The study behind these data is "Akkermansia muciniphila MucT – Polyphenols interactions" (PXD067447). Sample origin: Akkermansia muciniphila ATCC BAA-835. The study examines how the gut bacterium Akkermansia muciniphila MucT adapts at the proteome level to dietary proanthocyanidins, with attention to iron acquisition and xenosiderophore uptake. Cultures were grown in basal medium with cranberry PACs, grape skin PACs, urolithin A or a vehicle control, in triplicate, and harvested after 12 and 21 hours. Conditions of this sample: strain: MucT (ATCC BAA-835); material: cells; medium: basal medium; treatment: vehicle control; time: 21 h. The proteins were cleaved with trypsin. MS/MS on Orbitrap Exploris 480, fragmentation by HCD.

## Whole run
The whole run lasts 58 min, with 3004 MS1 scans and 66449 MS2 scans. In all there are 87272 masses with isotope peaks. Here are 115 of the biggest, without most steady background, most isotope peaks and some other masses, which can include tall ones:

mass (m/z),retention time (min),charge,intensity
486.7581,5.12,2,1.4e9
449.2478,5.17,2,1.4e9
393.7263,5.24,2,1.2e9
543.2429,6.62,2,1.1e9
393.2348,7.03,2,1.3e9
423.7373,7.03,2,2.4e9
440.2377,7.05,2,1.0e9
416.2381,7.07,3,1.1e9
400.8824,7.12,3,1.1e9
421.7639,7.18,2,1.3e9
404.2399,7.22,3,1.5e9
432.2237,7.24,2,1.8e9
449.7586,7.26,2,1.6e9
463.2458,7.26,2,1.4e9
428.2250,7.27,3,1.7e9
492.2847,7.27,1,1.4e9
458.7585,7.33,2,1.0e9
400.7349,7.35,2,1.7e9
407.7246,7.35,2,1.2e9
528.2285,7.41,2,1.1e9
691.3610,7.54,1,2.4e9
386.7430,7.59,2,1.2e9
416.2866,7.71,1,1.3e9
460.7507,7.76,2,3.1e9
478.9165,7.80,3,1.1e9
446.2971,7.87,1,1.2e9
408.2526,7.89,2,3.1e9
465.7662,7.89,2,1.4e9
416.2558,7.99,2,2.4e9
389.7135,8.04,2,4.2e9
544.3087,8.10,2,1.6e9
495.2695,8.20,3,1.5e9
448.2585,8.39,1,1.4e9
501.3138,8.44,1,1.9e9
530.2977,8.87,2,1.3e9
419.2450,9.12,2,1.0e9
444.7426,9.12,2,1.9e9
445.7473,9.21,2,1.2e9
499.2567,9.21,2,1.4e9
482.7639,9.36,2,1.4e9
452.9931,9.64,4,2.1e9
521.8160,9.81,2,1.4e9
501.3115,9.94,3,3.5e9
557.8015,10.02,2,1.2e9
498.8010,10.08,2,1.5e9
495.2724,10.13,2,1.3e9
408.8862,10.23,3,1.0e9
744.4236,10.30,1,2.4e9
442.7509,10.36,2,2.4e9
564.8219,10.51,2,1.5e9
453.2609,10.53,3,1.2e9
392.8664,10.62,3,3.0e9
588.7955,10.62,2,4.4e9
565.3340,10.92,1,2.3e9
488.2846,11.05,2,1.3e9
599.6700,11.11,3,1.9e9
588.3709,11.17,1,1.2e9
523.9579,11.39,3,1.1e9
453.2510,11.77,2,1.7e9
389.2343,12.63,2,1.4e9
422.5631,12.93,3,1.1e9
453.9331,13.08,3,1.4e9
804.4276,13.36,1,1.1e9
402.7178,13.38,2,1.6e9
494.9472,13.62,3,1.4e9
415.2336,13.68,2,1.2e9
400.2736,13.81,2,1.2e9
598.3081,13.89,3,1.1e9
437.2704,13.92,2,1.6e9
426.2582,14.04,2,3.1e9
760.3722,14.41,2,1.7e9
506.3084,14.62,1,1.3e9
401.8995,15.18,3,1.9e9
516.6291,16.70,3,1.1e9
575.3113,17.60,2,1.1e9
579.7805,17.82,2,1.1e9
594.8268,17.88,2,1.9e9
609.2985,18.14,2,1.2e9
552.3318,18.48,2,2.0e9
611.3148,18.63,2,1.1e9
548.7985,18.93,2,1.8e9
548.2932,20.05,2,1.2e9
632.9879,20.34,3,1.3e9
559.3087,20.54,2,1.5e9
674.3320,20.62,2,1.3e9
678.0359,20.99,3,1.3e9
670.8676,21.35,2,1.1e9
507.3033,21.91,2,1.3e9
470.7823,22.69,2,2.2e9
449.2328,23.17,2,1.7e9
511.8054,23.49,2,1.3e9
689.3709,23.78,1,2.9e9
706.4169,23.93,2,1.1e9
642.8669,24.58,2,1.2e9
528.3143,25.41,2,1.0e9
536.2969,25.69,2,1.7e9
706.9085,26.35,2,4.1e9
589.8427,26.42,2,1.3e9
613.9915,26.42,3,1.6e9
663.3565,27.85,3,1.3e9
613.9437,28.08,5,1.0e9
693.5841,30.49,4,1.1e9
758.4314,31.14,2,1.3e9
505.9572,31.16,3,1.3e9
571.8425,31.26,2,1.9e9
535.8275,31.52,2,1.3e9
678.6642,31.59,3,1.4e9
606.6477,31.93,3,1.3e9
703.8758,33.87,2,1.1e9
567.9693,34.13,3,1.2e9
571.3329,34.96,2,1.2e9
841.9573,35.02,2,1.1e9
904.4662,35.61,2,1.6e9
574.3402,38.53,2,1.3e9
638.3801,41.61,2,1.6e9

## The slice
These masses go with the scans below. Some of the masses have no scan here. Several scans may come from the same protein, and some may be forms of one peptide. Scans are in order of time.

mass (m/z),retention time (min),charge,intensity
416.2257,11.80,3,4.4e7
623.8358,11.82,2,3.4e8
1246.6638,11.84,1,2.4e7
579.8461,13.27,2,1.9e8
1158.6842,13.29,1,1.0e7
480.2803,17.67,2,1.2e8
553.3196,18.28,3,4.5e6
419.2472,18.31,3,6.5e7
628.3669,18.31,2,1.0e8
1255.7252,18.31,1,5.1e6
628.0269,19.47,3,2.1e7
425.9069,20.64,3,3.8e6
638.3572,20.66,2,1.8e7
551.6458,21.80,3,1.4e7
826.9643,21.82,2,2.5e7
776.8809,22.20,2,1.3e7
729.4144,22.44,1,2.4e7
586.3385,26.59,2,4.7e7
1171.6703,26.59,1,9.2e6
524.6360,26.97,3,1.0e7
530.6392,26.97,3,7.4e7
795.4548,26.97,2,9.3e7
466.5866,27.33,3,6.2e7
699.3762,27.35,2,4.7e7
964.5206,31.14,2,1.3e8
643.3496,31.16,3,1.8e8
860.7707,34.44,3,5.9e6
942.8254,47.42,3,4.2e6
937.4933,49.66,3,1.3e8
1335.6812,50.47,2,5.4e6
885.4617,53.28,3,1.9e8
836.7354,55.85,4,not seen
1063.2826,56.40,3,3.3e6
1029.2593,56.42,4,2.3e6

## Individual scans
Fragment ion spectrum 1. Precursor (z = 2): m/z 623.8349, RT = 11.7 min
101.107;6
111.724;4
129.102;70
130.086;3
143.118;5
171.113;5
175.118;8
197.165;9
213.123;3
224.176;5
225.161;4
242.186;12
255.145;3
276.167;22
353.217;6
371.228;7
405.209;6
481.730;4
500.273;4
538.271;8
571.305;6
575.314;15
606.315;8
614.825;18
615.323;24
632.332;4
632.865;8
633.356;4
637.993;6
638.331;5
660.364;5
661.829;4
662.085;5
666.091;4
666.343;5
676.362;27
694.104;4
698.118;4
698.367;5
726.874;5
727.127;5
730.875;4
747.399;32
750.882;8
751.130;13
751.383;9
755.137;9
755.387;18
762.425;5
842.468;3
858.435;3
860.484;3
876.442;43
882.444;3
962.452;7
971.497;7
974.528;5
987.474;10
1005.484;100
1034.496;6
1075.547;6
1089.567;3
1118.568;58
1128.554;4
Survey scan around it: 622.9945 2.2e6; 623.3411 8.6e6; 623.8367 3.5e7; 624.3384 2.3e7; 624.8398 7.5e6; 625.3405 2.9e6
Candidate sequences:
1. KLEEATGIETR: 0.99
Annotated peaks:
a1	101.107
GI-CO internal	143.118
GI internal	171.113
y1	175.118
b2-H2O	224.176
b2-NH3	225.161
b2	242.186
y2	276.167
b3-H2O	353.217
b3	371.228
y3	405.209
b4	500.273
b5	571.305
y5	575.314
parent-H2O^2	614.825
parent-NH3^2	615.323
y6	676.362
y7	747.399
b8	842.468
y8-H2O	858.435
y8	876.442
b9	971.497
y9-H2O	987.474
y9	1005.484
y10	1118.568

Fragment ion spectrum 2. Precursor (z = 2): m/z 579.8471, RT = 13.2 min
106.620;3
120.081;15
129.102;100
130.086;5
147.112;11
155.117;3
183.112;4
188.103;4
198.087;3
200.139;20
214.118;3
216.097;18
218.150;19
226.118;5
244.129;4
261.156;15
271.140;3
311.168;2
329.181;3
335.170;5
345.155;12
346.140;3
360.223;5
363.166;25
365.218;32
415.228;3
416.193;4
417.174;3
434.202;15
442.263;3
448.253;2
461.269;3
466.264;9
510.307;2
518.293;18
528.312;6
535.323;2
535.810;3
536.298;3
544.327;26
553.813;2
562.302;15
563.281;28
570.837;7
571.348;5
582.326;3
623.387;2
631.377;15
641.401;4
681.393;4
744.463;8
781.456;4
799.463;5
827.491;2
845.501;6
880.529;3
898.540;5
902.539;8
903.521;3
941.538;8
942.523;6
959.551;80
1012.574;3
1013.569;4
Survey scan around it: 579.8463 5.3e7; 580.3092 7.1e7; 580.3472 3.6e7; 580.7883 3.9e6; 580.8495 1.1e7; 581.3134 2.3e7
Candidate sequences:
1. AKGGTILGTVNK: 0.99
Annotated peaks:
y1-H2O	129.102
y1-NH3	130.086
y1	147.112
b2-NH3	183.112
GGT-H2O internal	198.087
b2	200.139
VN internal	214.118
GGT internal	216.097
y2-NH3	244.129
y2	261.156
GGTI internal	329.181
y3	360.223
b5	415.228
y4	461.269
b6-H2O	510.307
y5	518.293
b6	528.312
y11-H2O^2	535.323
y11-NH3^2	535.810
y11^2	544.327
parent-H2O^2	570.837
b7-H2O	623.387
y6	631.377
b7	641.401
b8-NH3	681.393
y7	744.463
b9-H2O	781.456
b9	799.463
y8-H2O	827.491
y8	845.501
b10-H2O	880.529
b10	898.540
y9	902.539
y10-H2O	941.538
y10-NH3	942.523
y10	959.551
b11	1012.574
b11 iso1	1013.569

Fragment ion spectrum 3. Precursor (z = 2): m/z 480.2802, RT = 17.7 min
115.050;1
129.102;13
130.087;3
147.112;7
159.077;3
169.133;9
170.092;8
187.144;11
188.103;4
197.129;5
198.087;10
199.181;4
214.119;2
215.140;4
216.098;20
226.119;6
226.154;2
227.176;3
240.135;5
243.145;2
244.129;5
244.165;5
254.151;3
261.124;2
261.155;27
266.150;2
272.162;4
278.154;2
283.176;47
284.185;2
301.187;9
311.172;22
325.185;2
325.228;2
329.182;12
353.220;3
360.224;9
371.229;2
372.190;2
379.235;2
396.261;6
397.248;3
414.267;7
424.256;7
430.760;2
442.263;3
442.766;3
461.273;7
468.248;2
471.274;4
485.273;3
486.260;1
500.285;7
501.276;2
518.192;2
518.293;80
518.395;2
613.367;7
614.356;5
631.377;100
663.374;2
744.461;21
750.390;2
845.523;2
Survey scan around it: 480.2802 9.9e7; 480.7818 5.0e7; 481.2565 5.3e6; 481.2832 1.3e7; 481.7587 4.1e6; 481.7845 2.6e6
Against scan 2, the neutral mass is about 199.13 Da lighter. The peaks in common include that scan's y1, y2, y3, y4, y5, y6 and y7. Moved by the same mass: scan 2's b5 to 216.098 (b3 here), b6 to 329.182 (b4 here), b7 to 442.263 (b5 here).
Candidate sequences:
1. GGTILGTVNK: 0.99
Annotated peaks:
b2	115.050
y1-H2O	129.102
y1-NH3	130.087
y1	147.112
GT internal	159.077
TI-CO internal	187.144
a3	188.103
TI-H2O internal	197.129
b3-H2O	198.087
IL-CO internal	199.181
VN internal	214.119
TI internal	215.140
b3	216.098
IL internal	227.176
y2-H2O	243.145
y2-NH3	244.129
GTI-H2O internal	254.151
y2	261.155
GTI internal	272.162
a4	301.187
b4-H2O	311.172
b4	329.182
y3	360.224
LGTV internal	371.229
GTVN internal	372.190
a5	414.267
b5-H2O	424.256
b5	442.263
y9-H2O^2	442.766
y4	461.273
parent-H2O^2	471.274
y5-H2O	500.285
y5	518.293
y6-H2O	613.367
y6-NH3	614.356
y6	631.377
y7	744.461

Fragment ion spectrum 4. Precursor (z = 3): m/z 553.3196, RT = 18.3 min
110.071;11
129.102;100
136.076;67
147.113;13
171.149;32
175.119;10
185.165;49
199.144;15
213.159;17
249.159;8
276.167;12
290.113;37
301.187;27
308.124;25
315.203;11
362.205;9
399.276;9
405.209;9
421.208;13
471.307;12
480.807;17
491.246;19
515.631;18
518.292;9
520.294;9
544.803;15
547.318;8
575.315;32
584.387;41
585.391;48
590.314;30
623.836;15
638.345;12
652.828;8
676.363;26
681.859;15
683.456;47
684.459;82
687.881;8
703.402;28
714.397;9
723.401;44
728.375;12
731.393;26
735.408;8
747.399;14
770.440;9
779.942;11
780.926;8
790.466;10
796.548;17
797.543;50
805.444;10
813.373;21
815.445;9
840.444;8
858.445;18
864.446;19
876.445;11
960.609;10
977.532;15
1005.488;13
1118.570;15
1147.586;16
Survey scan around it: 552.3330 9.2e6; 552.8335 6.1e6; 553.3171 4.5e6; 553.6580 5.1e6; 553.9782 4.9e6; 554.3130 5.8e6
Compared with scan 1, the neutral mass is about 411.28 Da heavier. The peaks in common include scan 1's y2, y3, y5, y6, y7, y8, y9 and y10.
Candidate sequences:
1. VIAKKLEEATGIETR: 0.99
Annotated peaks:
y1	175.119
a2	185.165
b2	213.159
y2	276.167
y3	405.209
y4	518.292
y14^3	520.294
parent-H2O^3	547.318
y5	575.315
y11^2	623.836
y6	676.363
y12^2	687.881
y13-H2O^2	714.397
y13^2	723.401
y7	747.399
y14^2	779.942
y8	876.445
y9	1005.488
y10	1118.570
Probable second peptide in the scan: GSYLVIRPAK (2+, m/z 552.33): y1 147.113, b3 308.124, y3 315.203, b4 421.208, y4 471.307, y5 584.387, y6 683.456

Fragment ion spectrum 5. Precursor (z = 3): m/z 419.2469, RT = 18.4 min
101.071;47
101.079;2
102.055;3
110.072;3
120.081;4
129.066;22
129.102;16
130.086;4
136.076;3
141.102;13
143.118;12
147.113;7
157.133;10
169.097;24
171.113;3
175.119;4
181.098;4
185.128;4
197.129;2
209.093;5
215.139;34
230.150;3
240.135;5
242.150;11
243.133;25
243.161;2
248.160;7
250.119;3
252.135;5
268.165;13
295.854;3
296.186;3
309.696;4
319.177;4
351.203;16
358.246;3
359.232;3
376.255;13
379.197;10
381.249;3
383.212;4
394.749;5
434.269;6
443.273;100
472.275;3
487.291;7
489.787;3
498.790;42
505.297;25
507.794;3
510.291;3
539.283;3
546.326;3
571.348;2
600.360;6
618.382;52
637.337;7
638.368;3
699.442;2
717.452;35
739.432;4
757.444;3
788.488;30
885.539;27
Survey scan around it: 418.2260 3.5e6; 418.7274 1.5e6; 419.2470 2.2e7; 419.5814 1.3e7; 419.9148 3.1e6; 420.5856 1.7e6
Candidate sequences:
1. GAIEPAVLEKTK: 0.99
Annotated peaks:
a2	101.071
imm(E)	102.055
b2	129.066
y1-H2O	129.102
y1-NH3	130.086
PA-CO internal	141.102
AV-CO internal	143.118
y1	147.113
AI-CO internal	157.133
PA internal	169.097
AV internal	171.113
AI internal	185.128
IE-CO internal	215.139
y2-H2O	230.150
b3	242.150
IE internal	243.133
y2	248.160
PAV internal	268.165
y5^2	309.696
y3-H2O	358.246
y6^2	359.232
y3	376.255
PAVL internal	381.249
y7^2	394.749
y8-H2O^2	434.269
y8^2	443.273
LEKT internal	472.275
y4-H2O	487.291
y9-H2O^2	498.790
y4	505.297
y9^2	507.794
PAVLE internal	510.291
b6	539.283
y5	618.382
y6-H2O	699.442
y6	717.452
y7	788.488
y8	885.539

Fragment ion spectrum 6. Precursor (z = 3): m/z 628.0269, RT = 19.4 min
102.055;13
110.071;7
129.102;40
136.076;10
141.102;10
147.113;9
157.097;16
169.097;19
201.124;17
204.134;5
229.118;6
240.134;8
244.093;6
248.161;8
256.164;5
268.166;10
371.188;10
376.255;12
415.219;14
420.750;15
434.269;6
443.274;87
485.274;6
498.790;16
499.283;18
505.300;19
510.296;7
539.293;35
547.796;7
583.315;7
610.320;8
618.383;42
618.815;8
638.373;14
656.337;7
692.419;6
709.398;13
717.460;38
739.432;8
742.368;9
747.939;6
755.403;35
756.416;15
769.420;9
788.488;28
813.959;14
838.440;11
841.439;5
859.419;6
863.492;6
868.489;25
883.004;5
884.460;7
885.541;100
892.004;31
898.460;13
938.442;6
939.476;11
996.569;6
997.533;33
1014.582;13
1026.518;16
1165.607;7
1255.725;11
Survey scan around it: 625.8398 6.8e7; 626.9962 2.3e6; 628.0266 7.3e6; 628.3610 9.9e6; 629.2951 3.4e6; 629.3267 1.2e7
Relative to scan 5, this peptide measures about 626.34 Da heavier. The peaks in common include that scan's y1, y2, y3, y4, y5, y7, y8 and y8^2. Shifted by that mass: that scan's b2 to 755.403 (b8 here), b3 to 868.489 (b9 here).
Candidate sequences:
1. VGVDQKGAIEPAVLEKTK: 0.99
Annotated peaks:
imm(E)	102.055
a2	129.102
PA-CO internal	141.102
y1	147.113
b2	157.097
PA internal	169.097
DQ internal	244.093
y2	248.161
b3	256.164
PAV internal	268.166
b4	371.188
y3	376.255
y8-H2O^2	434.269
y8^2	443.274
y9-H2O^2	498.790
y9-NH3^2	499.283
y4	505.300
PAVLE internal	510.296
b11^2	547.796
b12^2	583.315
b6-NH3	610.320
y5	618.383
y13^2	692.419
b8	755.403
y7	788.488
y15^2	813.959
y16^2	863.492
b9	868.489
y17-H2O^2	883.004
y8	885.541
y17^2	892.004
y9-H2O	996.569
b10	997.533
y9	1014.582
y12	1255.725

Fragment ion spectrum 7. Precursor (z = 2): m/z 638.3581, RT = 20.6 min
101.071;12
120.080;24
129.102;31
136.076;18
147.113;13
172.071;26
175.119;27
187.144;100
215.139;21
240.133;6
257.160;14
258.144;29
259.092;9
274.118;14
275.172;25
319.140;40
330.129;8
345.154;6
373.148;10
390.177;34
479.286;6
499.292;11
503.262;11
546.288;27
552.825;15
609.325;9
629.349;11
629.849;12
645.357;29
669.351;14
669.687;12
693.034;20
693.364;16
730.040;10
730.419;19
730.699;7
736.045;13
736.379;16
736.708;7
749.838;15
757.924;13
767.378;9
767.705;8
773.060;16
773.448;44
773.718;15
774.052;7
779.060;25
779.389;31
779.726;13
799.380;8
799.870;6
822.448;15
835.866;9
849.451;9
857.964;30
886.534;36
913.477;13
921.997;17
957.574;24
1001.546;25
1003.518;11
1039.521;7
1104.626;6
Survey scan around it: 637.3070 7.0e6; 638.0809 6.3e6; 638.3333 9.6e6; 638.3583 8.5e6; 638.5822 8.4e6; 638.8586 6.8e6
Candidate sequences:
1. GNFAIKVGVDQK: 0.99
Annotated peaks:
imm(Q)	101.071
imm(F)	120.080
y1-H2O	129.102
y1	147.113
b2	172.071
y2-H2O	257.160
y2-NH3	258.144
y2	275.172
b3	319.140
b4-NH3	373.148
b4	390.177
y9^2	479.286
b5	503.262
y5	546.288
y10^2	552.825
parent-H2O^2	629.349
parent-NH3^2	629.849
y6	645.357
b7	730.419
y7	773.448
y8	886.534
y9	957.574
b10	1001.546

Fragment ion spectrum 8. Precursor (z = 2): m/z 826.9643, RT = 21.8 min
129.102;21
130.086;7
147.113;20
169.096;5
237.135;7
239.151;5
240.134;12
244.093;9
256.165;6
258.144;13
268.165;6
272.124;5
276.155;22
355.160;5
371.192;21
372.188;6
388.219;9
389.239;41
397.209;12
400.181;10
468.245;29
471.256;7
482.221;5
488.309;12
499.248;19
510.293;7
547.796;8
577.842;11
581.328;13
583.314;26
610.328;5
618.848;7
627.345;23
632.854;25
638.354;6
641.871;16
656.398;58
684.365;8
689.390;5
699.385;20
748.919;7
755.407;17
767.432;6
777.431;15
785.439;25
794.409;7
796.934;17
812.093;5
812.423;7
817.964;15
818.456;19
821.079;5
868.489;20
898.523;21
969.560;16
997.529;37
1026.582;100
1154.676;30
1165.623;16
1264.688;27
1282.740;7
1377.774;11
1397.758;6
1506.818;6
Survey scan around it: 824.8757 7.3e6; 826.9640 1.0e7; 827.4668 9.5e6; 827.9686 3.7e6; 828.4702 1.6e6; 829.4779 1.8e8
Compared with scan 6, this peptide measures about 229.14 Da lighter. Recurring here: scan 6's b3, b4, b8, b9, b10, b11^2, b12^2 and y1. Moved by the same mass: scan 6's y4 to 276.155 (y2 here), y5 to 389.239 (y3 here), y8 to 656.398 (y6 here), y9 to 785.439 (y7 here), y12 to 1026.582 (y10 here).
Candidate sequences:
1. VGVDQKGAIEPAVLEK: 0.99
Annotated peaks:
a2	129.102
y1-NH3	130.086
y1	147.113
PA internal	169.096
DQ internal	244.093
b3	256.165
y2-H2O	258.144
PAV internal	268.165
GVD internal	272.124
y2	276.155
b4	371.192
DQK internal	372.188
y3	389.239
EPAV internal	397.209
GVDQ internal	400.181
a5	471.256
b5-NH3	482.221
y4	488.309
b5	499.248
PAVLE internal	510.293
b11^2	547.796
y11^2	577.842
b12^2	583.314
b6	627.345
b13^2	632.854
y12^2	641.871
y6	656.398
b7	684.365
b14^2	689.390
y13^2	699.385
y14^2	748.919
b8	755.407
y7-H2O	767.432
y15^2	777.431
y7	785.439
parent-H2O^2	817.964
parent-NH3^2	818.456
b9	868.489
y8	898.523
y9	969.560
b10	997.529
y10	1026.582
y11	1154.676
b12	1165.623
b13	1264.688
y12	1282.740
b14	1377.774
y13	1397.758
b15	1506.818

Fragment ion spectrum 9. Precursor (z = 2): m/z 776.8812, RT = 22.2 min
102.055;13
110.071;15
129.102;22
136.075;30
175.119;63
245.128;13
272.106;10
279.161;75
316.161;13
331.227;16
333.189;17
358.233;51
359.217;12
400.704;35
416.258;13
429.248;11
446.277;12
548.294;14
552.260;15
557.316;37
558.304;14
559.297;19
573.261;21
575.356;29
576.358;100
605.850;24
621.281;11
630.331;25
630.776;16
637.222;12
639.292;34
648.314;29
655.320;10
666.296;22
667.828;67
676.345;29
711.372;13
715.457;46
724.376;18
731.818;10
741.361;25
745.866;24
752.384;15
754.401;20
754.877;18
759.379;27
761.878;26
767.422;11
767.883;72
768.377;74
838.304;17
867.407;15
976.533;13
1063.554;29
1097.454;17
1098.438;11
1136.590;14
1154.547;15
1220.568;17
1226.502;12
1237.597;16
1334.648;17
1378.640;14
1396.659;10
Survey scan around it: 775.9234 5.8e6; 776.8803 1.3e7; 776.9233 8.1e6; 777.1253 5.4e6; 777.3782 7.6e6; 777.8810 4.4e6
Candidate sequences:
1. GGSPC(pam)SYDRILGTR: 0.40
2. other: 0.60
Annotated peaks:
imm(Y)	136.075
y1	175.119
y3-NH3	316.161
y3	333.189
y4-NH3	429.248
y4	446.277
b12-NH3^2	630.776
b12^2	639.292
y11-NH3^2	667.828
y11^2	676.345
y6	715.457
parent-H2O^2	767.883
parent-NH3^2	768.377
b8	838.304
y8-NH3	976.533
y9-NH3	1063.554
b11	1220.568
y10-NH3	1237.597
y11-NH3	1334.648
b13	1378.640

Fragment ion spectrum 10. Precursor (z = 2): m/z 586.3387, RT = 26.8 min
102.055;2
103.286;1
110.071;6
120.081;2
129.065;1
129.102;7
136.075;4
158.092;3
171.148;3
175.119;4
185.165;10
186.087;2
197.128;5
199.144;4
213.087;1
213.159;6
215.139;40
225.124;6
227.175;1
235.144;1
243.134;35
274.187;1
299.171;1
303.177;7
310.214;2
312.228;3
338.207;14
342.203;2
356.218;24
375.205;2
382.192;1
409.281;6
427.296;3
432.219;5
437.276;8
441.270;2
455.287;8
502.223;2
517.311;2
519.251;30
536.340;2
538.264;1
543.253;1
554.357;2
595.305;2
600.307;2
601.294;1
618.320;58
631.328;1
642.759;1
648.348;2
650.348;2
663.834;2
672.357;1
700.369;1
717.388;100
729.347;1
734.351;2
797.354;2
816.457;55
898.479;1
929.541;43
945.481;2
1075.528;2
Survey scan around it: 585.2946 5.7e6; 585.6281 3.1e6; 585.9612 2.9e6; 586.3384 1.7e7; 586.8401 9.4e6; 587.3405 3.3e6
Candidate sequences:
1. EILVVVSEGAR: 0.99
Annotated peaks:
a1	102.055
GA internal	129.065
y1-NH3	158.092
VV-CO internal	171.148
y1	175.119
LV-CO internal	185.165
VV internal	199.144
LV internal	213.159
a2	215.139
b2-H2O	225.124
IL internal	227.175
b2	243.134
y3	303.177
LVV internal	312.228
b3-H2O	338.207
b3	356.218
y4	432.219
b4-H2O	437.276
b4	455.287
y5-NH3	502.223
y5	519.251
b5-H2O	536.340
b5	554.357
y6-H2O	600.307
y6-NH3	601.294
y6	618.320
y7	717.388
y8	816.457
y9	929.541

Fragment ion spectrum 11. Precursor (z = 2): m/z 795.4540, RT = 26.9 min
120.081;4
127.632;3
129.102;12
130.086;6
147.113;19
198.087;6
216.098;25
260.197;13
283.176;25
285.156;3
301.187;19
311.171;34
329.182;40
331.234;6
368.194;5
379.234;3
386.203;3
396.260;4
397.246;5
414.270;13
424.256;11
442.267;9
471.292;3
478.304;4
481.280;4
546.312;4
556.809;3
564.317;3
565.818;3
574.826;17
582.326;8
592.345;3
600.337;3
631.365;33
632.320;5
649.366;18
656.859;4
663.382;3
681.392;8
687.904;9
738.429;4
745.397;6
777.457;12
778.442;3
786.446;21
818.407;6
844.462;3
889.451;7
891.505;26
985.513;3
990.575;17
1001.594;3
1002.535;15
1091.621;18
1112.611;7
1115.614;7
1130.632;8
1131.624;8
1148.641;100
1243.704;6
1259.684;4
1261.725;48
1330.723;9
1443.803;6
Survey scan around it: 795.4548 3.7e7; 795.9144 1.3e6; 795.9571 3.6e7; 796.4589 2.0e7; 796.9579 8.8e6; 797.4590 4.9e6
Compared with scan 3, this peptide measures about 630.35 Da heavier. Recurring here: scan 3's b3, b4, b5 and y1. Shifted by that mass: that scan's y2 to 891.505 (y8 here), y3 to 990.575 (y9 here), y4 to 1091.621 (y10 here), y5 to 1148.641 (y11 here), y6 to 1261.725 (y12 here).
Candidate sequences:
1. GGTILGTVNKGNFAIK: 0.99
Annotated peaks:
imm(F)	120.081
y1-H2O	129.102
y1-NH3	130.086
y1	147.113
b3-H2O	198.087
b3	216.098
y2	260.197
a4	301.187
b4-H2O	311.171
b4	329.182
y3	331.234
a5	414.270
b5-H2O	424.256
b5	442.267
y4	478.304
b6-H2O	481.280
y10^2	546.312
b12^2	556.809
y11-H2O^2	565.818
y11^2	574.826
b7-H2O	582.326
y5	592.345
b7	600.337
y12^2	631.365
y6	649.366
b14-H2O^2	656.859
b8-H2O	681.392
y13^2	687.904
y14^2	738.429
y7	777.457
parent-H2O^2	786.446
y8	891.505
y9	990.575
y10	1091.621
b12	1112.611
y11-H2O	1130.632
y11-NH3	1131.624
y11	1148.641
y12-H2O	1243.704
b13	1259.684
y12	1261.725
b14	1330.723
b15	1443.803

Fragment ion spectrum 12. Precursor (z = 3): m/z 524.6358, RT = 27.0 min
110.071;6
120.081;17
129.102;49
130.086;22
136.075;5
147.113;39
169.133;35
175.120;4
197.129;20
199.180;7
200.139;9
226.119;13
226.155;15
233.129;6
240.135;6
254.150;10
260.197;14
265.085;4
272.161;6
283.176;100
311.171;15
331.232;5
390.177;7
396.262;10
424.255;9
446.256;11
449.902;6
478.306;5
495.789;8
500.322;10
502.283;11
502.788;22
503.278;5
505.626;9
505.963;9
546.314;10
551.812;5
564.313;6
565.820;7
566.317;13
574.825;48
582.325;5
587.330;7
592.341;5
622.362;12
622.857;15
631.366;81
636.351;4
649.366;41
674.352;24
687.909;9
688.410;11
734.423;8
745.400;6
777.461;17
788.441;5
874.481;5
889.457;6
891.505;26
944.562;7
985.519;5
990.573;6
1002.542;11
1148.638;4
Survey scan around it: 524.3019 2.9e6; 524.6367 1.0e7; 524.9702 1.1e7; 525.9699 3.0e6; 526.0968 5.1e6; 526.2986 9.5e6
Relative to scan 11, the neutral mass is about 18.01 Da lighter. Recurring here: that scan's y7, y8, y9, y10^2, y11, y11^2, y12^2 and y13^2. Moved by the same mass: that scan's b4 to 311.171, b5 to 424.255, b7 to 582.325.
Candidate sequences:
1. GGT(-h2o)ILGTVNKGNFAIK: 0.85
2. other: 0.15
Annotated peaks:
imm(F)	120.081
y1-H2O	129.102
y1-NH3	130.086
y1	147.113
T(-h2o)I-CO internal	169.133
T(-h2o)I internal	197.129
GT(-h2o)I internal	254.150
y2	260.197
LGT internal	272.161
a4	283.176
b4	311.171
y3	331.232
GNFA internal	390.177
a5	396.262
b5	424.255
y8^2	446.256
y4	478.306
y9^2	495.789
y15^3	505.626
y15^3 iso1	505.963
y10^2	546.314
b7-H2O	564.313
y11-H2O^2	565.820
y11-NH3^2	566.317
y11^2	574.825
b7	582.325
y5	592.341
y12-H2O^2	622.362
y12-NH3^2	622.857
y12^2	631.366
y6	649.366
y13^2	687.909
y13^2 iso1	688.410
y7	777.461
y8-NH3	874.481
y8	891.505
y9	990.573
y11	1148.638

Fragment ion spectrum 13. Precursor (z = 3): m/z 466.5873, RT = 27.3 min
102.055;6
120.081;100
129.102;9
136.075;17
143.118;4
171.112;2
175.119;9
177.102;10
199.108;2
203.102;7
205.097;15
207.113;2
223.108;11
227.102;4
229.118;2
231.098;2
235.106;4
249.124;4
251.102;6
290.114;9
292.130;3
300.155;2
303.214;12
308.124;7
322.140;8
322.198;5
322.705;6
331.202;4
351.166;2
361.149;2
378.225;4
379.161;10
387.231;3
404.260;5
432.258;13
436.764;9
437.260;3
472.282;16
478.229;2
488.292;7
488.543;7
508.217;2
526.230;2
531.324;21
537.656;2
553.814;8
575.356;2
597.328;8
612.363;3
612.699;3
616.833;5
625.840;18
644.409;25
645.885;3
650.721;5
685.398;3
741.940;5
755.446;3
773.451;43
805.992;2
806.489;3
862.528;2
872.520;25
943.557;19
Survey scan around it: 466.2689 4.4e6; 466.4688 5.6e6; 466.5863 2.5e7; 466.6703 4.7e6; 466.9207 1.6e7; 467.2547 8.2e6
Candidate sequences:
1. FGSYAVELVEKR: 0.99
Annotated peaks:
imm(E)	102.055
imm(F)	120.081
imm(Y)	136.075
AV-CO internal	143.118
AV internal	171.112
y1	175.119
a2	177.102
b2	205.097
YA-CO internal	207.113
SY-CO internal	223.108
VE internal	229.118
YA internal	235.106
SY internal	251.102
GSY-H2O internal	290.114
b3	292.130
AVE internal	300.155
y2	303.214
GSY internal	308.124
SYA internal	322.140
y5^2	322.705
y6-H2O^2	378.225
GSYA internal	379.161
y6^2	387.231
y3	432.258
y7^2	436.764
y8^2	472.282
b5-H2O	508.217
b5	526.230
y4	531.324
y9^2	553.814
y10^2	597.328
y11-H2O^2	616.833
y11^2	625.840
y5	644.409
y6-H2O	755.446
y6	773.451
y7	872.520
y8	943.557

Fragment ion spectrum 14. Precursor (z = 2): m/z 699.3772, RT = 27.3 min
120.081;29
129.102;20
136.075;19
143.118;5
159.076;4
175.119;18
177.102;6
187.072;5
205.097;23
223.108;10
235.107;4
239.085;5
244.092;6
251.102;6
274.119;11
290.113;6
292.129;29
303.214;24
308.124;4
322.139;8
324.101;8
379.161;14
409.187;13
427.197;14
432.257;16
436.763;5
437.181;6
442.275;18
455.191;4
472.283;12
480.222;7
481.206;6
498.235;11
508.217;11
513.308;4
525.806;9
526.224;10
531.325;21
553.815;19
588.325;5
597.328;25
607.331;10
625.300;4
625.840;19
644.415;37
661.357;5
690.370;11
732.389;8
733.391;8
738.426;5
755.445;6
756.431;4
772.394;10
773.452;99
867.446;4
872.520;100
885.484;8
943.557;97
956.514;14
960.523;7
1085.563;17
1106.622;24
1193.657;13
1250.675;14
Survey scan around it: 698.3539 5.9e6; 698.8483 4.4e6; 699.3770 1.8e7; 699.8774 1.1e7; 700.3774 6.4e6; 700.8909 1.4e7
The same neutral mass as scan 13, at another charge and at about the same time. Recurring here: that scan's y6, y7, y7^2, y8, y8^2, y9^2, y10^2 and y11^2.
Candidate sequences:
1. FGSYAVELVEKR: 0.99
Annotated peaks:
imm(F)	120.081
imm(Y)	136.075
y1	175.119
a2	177.102
b2	205.097
SY-CO internal	223.108
YA internal	235.107
SY internal	251.102
b3-H2O	274.119
GSY-H2O internal	290.113
b3	292.129
y2	303.214
GSY internal	308.124
SYA internal	322.139
GSYA internal	379.161
a4	427.197
y3	432.257
y7^2	436.763
b4-H2O	437.181
b4	455.191
y8^2	472.283
b5-H2O	508.217
y4	531.325
y9^2	553.815
y10-H2O^2	588.325
y10^2	597.328
b6	625.300
y11^2	625.840
y5	644.415
parent-H2O^2	690.370
y6-H2O	755.445
y6-NH3	756.431
y6	773.452
y7	872.520
y8	943.557
y9	1106.622
y10	1193.657
y11	1250.675

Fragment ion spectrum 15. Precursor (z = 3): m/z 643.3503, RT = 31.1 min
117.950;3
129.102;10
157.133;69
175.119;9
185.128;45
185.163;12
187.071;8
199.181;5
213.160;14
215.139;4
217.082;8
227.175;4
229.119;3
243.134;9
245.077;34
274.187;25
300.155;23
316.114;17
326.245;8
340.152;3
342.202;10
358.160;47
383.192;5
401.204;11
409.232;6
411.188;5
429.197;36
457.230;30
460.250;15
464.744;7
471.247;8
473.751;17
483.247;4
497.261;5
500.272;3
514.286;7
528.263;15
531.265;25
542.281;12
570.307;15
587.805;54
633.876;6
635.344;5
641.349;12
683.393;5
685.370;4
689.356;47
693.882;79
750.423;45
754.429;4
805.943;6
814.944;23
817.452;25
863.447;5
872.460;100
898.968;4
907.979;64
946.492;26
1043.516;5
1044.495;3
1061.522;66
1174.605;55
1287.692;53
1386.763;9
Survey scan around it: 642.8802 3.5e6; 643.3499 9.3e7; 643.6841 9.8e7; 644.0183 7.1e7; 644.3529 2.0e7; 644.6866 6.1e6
Candidate sequences:
1. LADELVLLDEKTQGEVR: 0.99
Annotated peaks:
a2	157.133
y1	175.119
b2	185.128
LV-CO internal	185.163
AD internal	187.071
LL-CO internal	199.181
LV internal	213.160
EL-CO internal	215.139
DE-CO internal	217.082
LL internal	227.175
LD internal	229.119
EL internal	243.134
DE internal	245.077
y2	274.187
b3	300.155
ADE internal	316.114
LVL internal	326.245
DEL-H2O internal	340.152
ELV internal	342.202
DEL internal	358.160
a4	401.204
y7^2	409.232
b4-H2O	411.188
b4	429.197
DELV internal	457.230
y4	460.250
y8-H2O^2	464.744
LLDE internal	471.247
y8^2	473.751
a5	514.286
y9^2	531.265
b5	542.281
y10^2	587.805
y11-H2O^2	635.344
b6	641.349
y12-NH3^2	685.370
y6	689.356
y12^2	693.882
y13^2	750.423
b7	754.429
y14-H2O^2	805.943
y14^2	814.944
y7	817.452
y15-H2O^2	863.447
y15^2	872.460
y16-H2O^2	898.968
y16^2	907.979
y8	946.492
y9-H2O	1043.516
y9-NH3	1044.495
y9	1061.522
y10	1174.605
y11	1287.692
y12	1386.763

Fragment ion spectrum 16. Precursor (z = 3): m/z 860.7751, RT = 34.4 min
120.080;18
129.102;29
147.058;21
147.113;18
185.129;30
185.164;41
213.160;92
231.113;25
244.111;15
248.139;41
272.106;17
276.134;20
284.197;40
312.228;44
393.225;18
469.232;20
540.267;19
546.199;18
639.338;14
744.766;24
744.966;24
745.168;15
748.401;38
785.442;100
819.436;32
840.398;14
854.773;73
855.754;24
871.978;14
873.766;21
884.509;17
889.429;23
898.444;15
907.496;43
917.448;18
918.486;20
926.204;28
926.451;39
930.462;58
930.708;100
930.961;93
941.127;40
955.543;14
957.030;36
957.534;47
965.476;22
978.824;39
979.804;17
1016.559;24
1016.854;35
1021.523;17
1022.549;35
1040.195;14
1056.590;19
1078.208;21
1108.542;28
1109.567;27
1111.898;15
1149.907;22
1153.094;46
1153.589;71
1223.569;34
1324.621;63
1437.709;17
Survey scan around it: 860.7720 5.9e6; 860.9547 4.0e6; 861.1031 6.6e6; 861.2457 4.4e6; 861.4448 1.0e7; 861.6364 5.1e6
Candidate sequences:
1. QFSC(pam)MVALRGTQMTAVPIEEAVK: 0.90
Annotated peaks:
imm(F)	120.080
y1-H2O	129.102
y1	147.113
a2	248.139
b2	276.134
VAL internal	284.197
y7^2	393.225
PIEE internal	469.232
PIEEA internal	540.267
PIEEAV internal	639.338
y7	785.442
parent-H2O^3	854.773
y16^2	871.978
y8	884.509
b16-H2O^2	889.429
b16^2	898.444
y17^2	907.496
y9	955.543
y18^2	957.030
y18^2 iso1	957.534
y19^2	1022.549
y10	1056.590
y20^2	1109.567
y21^2	1153.094
y21^2 iso1	1153.589

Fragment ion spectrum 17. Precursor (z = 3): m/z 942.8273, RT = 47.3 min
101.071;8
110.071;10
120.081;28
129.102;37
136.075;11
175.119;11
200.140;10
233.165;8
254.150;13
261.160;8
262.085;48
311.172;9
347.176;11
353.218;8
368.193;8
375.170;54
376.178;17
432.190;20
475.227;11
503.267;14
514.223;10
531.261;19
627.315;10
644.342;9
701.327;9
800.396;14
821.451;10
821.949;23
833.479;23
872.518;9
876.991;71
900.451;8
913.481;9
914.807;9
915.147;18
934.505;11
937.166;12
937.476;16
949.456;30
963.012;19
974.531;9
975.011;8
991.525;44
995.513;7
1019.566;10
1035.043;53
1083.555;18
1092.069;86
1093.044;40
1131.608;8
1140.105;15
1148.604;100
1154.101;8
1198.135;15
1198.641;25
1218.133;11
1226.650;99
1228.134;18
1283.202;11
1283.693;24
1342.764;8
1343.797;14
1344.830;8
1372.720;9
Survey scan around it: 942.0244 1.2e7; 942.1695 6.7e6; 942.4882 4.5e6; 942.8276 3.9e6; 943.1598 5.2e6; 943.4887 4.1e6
Candidate sequences:
1. M(ox)NIGVLNSGGDSPGLNAVIEGVVGAASRR: 0.90
Annotated peaks:
y1	175.119
b2	262.085
b3-CH4SO	311.172
a3	347.176
b4-CH4SO	368.193
b3	375.170
b4	432.190
a5	503.267
b5	531.261
b6-NH3	627.315
b6	644.342
y17^2	833.479
y18^2	876.991
y19^2	934.505
y20^2	963.012
y21^2	991.525
y22^2	1035.043
y23-NH3^2	1083.555
y23^2	1092.069
y24^2	1148.604
y25^2	1198.135
y25^2 iso1	1198.641
y26-NH3^2	1218.133
y26^2	1226.650
y27^2	1283.202
y27^2 iso1	1283.693

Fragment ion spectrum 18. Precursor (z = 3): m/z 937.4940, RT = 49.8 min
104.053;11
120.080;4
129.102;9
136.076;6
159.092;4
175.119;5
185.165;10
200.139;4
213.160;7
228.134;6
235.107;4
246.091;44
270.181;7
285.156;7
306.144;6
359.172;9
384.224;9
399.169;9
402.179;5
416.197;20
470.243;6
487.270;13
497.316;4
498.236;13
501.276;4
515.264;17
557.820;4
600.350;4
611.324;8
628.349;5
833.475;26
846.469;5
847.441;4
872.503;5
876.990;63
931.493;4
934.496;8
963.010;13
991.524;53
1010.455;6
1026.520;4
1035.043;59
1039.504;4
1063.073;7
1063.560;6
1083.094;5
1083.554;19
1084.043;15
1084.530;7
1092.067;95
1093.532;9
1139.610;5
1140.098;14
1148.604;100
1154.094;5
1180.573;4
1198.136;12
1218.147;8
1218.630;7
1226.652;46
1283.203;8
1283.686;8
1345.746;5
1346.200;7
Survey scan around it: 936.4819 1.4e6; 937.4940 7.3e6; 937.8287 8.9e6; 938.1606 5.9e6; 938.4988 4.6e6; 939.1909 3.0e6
Relative to scan 17, the neutral mass is about 16.00 Da lighter. The peaks in common include scan 17's y20^2, y21^2, y22^2, y23^2, y24^2, y25^2, y26^2 and y27^2. Shifted by that mass: scan 17's b2 to 246.091, b3 to 359.172, b4 to 416.197, b5 to 515.264, b6 to 628.349.
Candidate sequences:
1. MNIGVLNSGGDSPGLNAVIEGVVGAASRR: 0.99
Annotated peaks:
imm(M)	104.053
y1	175.119
VL-CO internal	185.165
NI-CO internal	200.139
VL internal	213.160
NI internal	228.134
b2	246.091
IGV internal	270.181
NIG internal	285.156
b3	359.172
NIGV internal	384.224
b4-NH3	399.169
b4	416.197
a5	487.270
b5-NH3	498.236
y10^2	501.276
b5	515.264
y11^2	557.820
a6	600.350
b6-NH3	611.324
b6	628.349
y17^2	833.475
y9	872.503
y18^2	876.990
parent-H2O^3	931.493
y19^2	934.496
y20^2	963.010
y21^2	991.524
y22-NH3^2	1026.520
y22^2	1035.043
y23-NH3^2	1083.554
y23^2	1092.067
y24-H2O^2	1139.610
y24-NH3^2	1140.098
y24^2	1148.604
y25^2	1198.136
y26-NH3^2	1218.147
y26^2	1226.652
y27^2	1283.203

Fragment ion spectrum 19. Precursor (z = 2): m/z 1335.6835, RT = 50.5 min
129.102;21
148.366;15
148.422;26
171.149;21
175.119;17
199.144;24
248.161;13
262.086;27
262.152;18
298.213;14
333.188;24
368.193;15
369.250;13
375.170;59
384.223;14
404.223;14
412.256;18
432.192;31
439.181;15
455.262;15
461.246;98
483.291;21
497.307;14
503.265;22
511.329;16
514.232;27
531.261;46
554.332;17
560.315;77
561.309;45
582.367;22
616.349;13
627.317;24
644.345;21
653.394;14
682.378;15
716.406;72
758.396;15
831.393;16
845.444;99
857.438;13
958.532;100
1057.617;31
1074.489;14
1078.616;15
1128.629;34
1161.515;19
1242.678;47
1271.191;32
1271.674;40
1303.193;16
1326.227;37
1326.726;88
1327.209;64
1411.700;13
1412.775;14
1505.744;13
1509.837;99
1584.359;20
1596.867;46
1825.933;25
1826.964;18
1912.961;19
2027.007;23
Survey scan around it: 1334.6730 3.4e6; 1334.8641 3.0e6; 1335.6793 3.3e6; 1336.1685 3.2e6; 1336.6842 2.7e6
Relative to scan 17, the neutral mass is about 156.11 Da lighter. Recurring here: scan 17's b2, b3, b4, b5, b6 and y1.
Candidate sequences:
1. M(ox)NIGVLNSGGDSPGLNAVIEGVVGAASR: 0.99
Annotated peaks:
VV-CO internal	171.149
y1	175.119
VV internal	199.144
b2	262.086
y2	262.152
y3	333.188
b4-CH4SO	368.193
b3	375.170
NIGV internal	384.223
y4	404.223
b4	432.192
y5	461.246
a5	503.265
b5-NH3	514.232
b5	531.261
y6	560.315
a6	616.349
b6-NH3	627.317
b6	644.345
y8	716.406
b7	758.396
y9	845.444
y10	958.532
b11	1074.489
y12	1128.629
b12	1161.515
y13	1242.678
y15	1412.775
y16	1509.837
y17	1596.867
b19	1825.933
y21	1912.961
y22	2027.007

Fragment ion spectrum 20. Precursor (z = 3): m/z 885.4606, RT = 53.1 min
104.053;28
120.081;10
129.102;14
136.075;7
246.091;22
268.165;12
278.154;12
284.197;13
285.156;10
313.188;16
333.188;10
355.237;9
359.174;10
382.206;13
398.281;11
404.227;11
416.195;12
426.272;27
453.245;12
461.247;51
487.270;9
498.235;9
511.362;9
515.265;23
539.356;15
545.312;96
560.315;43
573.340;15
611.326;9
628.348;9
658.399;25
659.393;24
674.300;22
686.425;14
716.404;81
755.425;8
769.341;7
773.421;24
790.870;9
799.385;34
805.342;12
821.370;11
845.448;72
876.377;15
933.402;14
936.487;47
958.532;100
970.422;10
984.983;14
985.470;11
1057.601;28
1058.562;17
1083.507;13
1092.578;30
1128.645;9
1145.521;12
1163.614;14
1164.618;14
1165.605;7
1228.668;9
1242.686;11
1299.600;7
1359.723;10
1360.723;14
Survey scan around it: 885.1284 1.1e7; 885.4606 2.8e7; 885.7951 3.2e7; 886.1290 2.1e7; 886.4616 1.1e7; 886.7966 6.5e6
Against scan 19, the neutral mass is about 15.99 Da lighter. Shared peaks include that scan's y4, y5, y6, y8, y9, y10, y12 and y13. Moved by the same mass: scan 19's b2 to 246.091, b3 to 359.174, b4 to 416.195, b5 to 515.265, b6 to 628.348.
Candidate sequences:
1. MNIGVLNSGGDSPGLNAVIEGVVGAASR: 0.99
Annotated peaks:
imm(M)	104.053
b2	246.091
PGL internal	268.165
NIG internal	285.156
GVVG internal	313.188
y3	333.188
b3	359.174
PGLN internal	382.206
y4	404.227
b4	416.195
PGLNA internal	453.245
y5	461.247
a5	487.270
b5-NH3	498.235
b5	515.265
y6	560.315
b6-NH3	611.326
b6	628.348
y8	716.404
y16^2	755.425
y9	845.448
y10	958.532
y11	1057.601
y12	1128.645
b12	1145.521
y13	1242.686
b14	1299.600
Probable second peptide in the scan: LGIAALFPKEMGMMAGVYDIPGIMK (3+, m/z 885.13): y2 278.154, b3 284.197, b5 426.272, b6 539.356, y5 545.312, y6 658.399, b7 686.425, y7 773.421, y8 936.487, y10 1092.578, y11 1163.614, b13 1359.723

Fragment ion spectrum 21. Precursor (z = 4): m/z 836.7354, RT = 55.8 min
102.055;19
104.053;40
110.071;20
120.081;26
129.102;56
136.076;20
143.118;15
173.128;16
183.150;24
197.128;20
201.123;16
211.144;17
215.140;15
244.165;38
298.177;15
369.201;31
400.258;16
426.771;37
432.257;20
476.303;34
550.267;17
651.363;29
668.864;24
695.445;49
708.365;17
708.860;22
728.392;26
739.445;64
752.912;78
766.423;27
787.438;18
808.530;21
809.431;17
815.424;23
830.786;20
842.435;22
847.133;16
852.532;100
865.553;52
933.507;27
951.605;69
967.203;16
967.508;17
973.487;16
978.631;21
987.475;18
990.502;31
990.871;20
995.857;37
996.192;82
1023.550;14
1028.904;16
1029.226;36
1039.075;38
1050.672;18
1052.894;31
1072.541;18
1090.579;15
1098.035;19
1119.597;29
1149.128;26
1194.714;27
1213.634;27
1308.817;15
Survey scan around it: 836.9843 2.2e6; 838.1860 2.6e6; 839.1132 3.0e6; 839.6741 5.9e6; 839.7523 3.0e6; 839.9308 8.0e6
Candidate sequences:
1. RLGLDALIVVGGDGSQSTALLLSEIGLPVVGVPK: 0.90
Annotated peaks:
imm(E)	102.055
y1-H2O	129.102
y2	244.165
y4	400.258
b8^2	426.771
b9^2	476.303
y7	695.445
b7	739.445
y8	808.530
b8	852.532
y9	865.553
b9	951.605
y10	978.631
b10	1050.672
y12	1194.714

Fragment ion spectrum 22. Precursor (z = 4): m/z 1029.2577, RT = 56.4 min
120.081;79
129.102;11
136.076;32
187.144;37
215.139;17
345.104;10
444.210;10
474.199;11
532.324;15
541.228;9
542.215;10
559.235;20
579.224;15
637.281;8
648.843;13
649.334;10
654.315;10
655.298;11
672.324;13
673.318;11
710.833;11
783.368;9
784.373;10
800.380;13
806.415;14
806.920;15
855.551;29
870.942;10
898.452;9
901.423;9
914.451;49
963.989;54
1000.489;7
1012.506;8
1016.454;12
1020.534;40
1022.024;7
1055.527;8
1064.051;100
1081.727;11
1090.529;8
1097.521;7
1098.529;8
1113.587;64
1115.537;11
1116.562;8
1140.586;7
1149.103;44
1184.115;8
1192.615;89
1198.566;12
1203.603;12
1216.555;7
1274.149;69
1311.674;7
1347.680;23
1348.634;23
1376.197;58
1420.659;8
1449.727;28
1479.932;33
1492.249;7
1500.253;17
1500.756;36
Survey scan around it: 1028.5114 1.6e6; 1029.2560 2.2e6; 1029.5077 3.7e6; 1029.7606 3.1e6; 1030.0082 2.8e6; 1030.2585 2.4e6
Candidate sequences:
1. TIDNDLGATDVTFGFYSAVSIVSESLDRLETTANAHQR: 0.99
Annotated peaks:
imm(F)	120.081
imm(Y)	136.076
a2	187.144
b2	215.139
DND internal	345.104
b4	444.210
b5-H2O	541.228
b5-NH3	542.215
b5	559.235
y11^2	648.843
b6-H2O	654.315
b6-NH3	655.298
b6	672.324
b8	800.380
y14^2	806.415
y14^2 iso1	806.920
y15^2	870.942
y8	898.452
b9	901.423
y16^2	914.451
y17^2	963.989
y27^3	1000.489
b10	1016.454
y18^2	1020.534
y19-NH3^2	1055.527
y19^2	1064.051
b11-H2O	1097.521
b11-H2O iso1	1098.529
y20^2	1113.587
b11	1115.537
y10	1140.586
y21^2	1149.103
y22-NH3^2	1184.115
y22^2	1192.615
b12-H2O	1198.566
b12	1216.555
y23^2	1274.149
y24^2	1347.680
y25^2	1376.197
b14	1420.659
y26^2	1449.727
y27^2	1500.253
y27^2 iso1	1500.756

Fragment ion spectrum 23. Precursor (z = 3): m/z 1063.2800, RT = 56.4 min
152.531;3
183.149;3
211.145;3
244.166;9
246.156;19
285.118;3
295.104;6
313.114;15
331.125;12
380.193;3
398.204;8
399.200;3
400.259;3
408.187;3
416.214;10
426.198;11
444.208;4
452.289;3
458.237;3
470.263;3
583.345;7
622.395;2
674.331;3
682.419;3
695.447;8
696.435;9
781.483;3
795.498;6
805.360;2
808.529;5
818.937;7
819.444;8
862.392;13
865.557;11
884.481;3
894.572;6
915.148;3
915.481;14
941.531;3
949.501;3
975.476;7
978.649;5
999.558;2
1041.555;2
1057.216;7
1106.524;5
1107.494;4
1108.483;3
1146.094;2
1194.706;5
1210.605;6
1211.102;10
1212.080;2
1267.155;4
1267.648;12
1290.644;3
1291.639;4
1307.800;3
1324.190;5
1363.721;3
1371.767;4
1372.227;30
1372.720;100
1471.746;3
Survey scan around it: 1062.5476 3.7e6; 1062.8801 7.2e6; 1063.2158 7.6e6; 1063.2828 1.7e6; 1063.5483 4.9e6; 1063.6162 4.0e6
Compared with scan 21, this peptide measures about 156.09 Da lighter. The peaks in common include scan 21's y2, y4, y7, y8, y9, y10 and y12. Shifted by that mass: scan 21's b7 to 583.345 (b6 here), b8 to 696.435 (b7 here), b9 to 795.498 (b8 here), b10 to 894.572 (b9 here).
Candidate sequences:
1. LGLDALIVVGGDGSQSTALLLSEIGLPVVGVPK: 0.90
Annotated peaks:
y2	244.166
y4	400.259
b5	470.263
b6	583.345
y7	695.447
b7	696.435
b8	795.498
y8	808.529
y9	865.557
b9	894.572
y10	978.649
y12	1194.706
y13	1307.800
Probable second peptide in the scan: EGGSIPIIEEMKRVLGADALMLGMCLPDAR (3+, m/z 1062.55): y2 246.156, b4 331.125, b5 444.208, y4 458.237, y6 674.331, y8 862.392, y9 975.476, y10 1106.524, y12 1290.644

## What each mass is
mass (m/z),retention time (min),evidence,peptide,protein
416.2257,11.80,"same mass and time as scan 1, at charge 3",KLEEATGIETR,pfkA
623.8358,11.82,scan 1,KLEEATGIETR,pfkA
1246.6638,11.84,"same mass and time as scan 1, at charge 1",KLEEATGIETR,pfkA
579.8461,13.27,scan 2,AKGGTILGTVNK,pfkA
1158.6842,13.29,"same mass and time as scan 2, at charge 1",AKGGTILGTVNK,pfkA
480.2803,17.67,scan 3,GGTILGTVNK,pfkA
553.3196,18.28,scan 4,VIAKKLEEATGIETR,pfkA
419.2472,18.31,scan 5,GAIEPAVLEKTK,pfkA
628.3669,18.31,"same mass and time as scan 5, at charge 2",GAIEPAVLEKTK,pfkA
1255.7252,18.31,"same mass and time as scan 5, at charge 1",GAIEPAVLEKTK,pfkA
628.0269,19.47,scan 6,VGVDQKGAIEPAVLEKTK,pfkA
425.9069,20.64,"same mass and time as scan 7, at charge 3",GNFAIKVGVDQK,pfkA
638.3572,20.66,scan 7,GNFAIKVGVDQK,pfkA
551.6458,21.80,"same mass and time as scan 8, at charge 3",VGVDQKGAIEPAVLEK,pfkA
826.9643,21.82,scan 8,VGVDQKGAIEPAVLEK,pfkA
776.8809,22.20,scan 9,GGSPC(pam)SYDRILGTR (only a guess),"pfkA, if the peptide is right"
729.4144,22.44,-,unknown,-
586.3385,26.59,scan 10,EILVVVSEGAR,pfkA
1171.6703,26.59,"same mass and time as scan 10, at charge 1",EILVVVSEGAR,pfkA
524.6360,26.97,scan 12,GGT(-h2o)ILGTVNKGNFAIK,pfkA
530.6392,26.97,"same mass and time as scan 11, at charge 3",GGTILGTVNKGNFAIK,pfkA
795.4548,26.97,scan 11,GGTILGTVNKGNFAIK,pfkA
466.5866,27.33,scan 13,FGSYAVELVEKR,pfkA
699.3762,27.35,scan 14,FGSYAVELVEKR,pfkA
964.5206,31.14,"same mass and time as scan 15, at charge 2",LADELVLLDEKTQGEVR,pfkA
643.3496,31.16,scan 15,LADELVLLDEKTQGEVR,pfkA
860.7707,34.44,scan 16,QFSC(pam)MVALRGTQMTAVPIEEAVK,pfkA
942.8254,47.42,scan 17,M(ox)NIGVLNSGGDSPGLNAVIEGVVGAASRR,pfkA
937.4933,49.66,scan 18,MNIGVLNSGGDSPGLNAVIEGVVGAASRR,pfkA
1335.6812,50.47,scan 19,M(ox)NIGVLNSGGDSPGLNAVIEGVVGAASR,pfkA
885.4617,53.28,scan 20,MNIGVLNSGGDSPGLNAVIEGVVGAASR,pfkA
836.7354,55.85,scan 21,RLGLDALIVVGGDGSQSTALLLSEIGLPVVGVPK,pfkA
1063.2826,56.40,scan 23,LGLDALIVVGGDGSQSTALLLSEIGLPVVGVPK,pfkA
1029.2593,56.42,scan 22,TIDNDLGATDVTFGFYSAVSIVSESLDRLETTANAHQR,pfkA

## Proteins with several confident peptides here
- Scans 1, 2, 3, 4, 5, 6, 7, 8, 10, 11, 12, 13, 14, 15, 16, 17, 18, 19, 20, 21, 22 and 23: 18 peptides of ATP-dependent 6-phosphofructokinase (pfkA, B2UL30). These scans cover residues 1-29, 65-100, 105-176, 229-256, 263-277 and 301-335 of its 359 residues. Scan 9 may belong here too.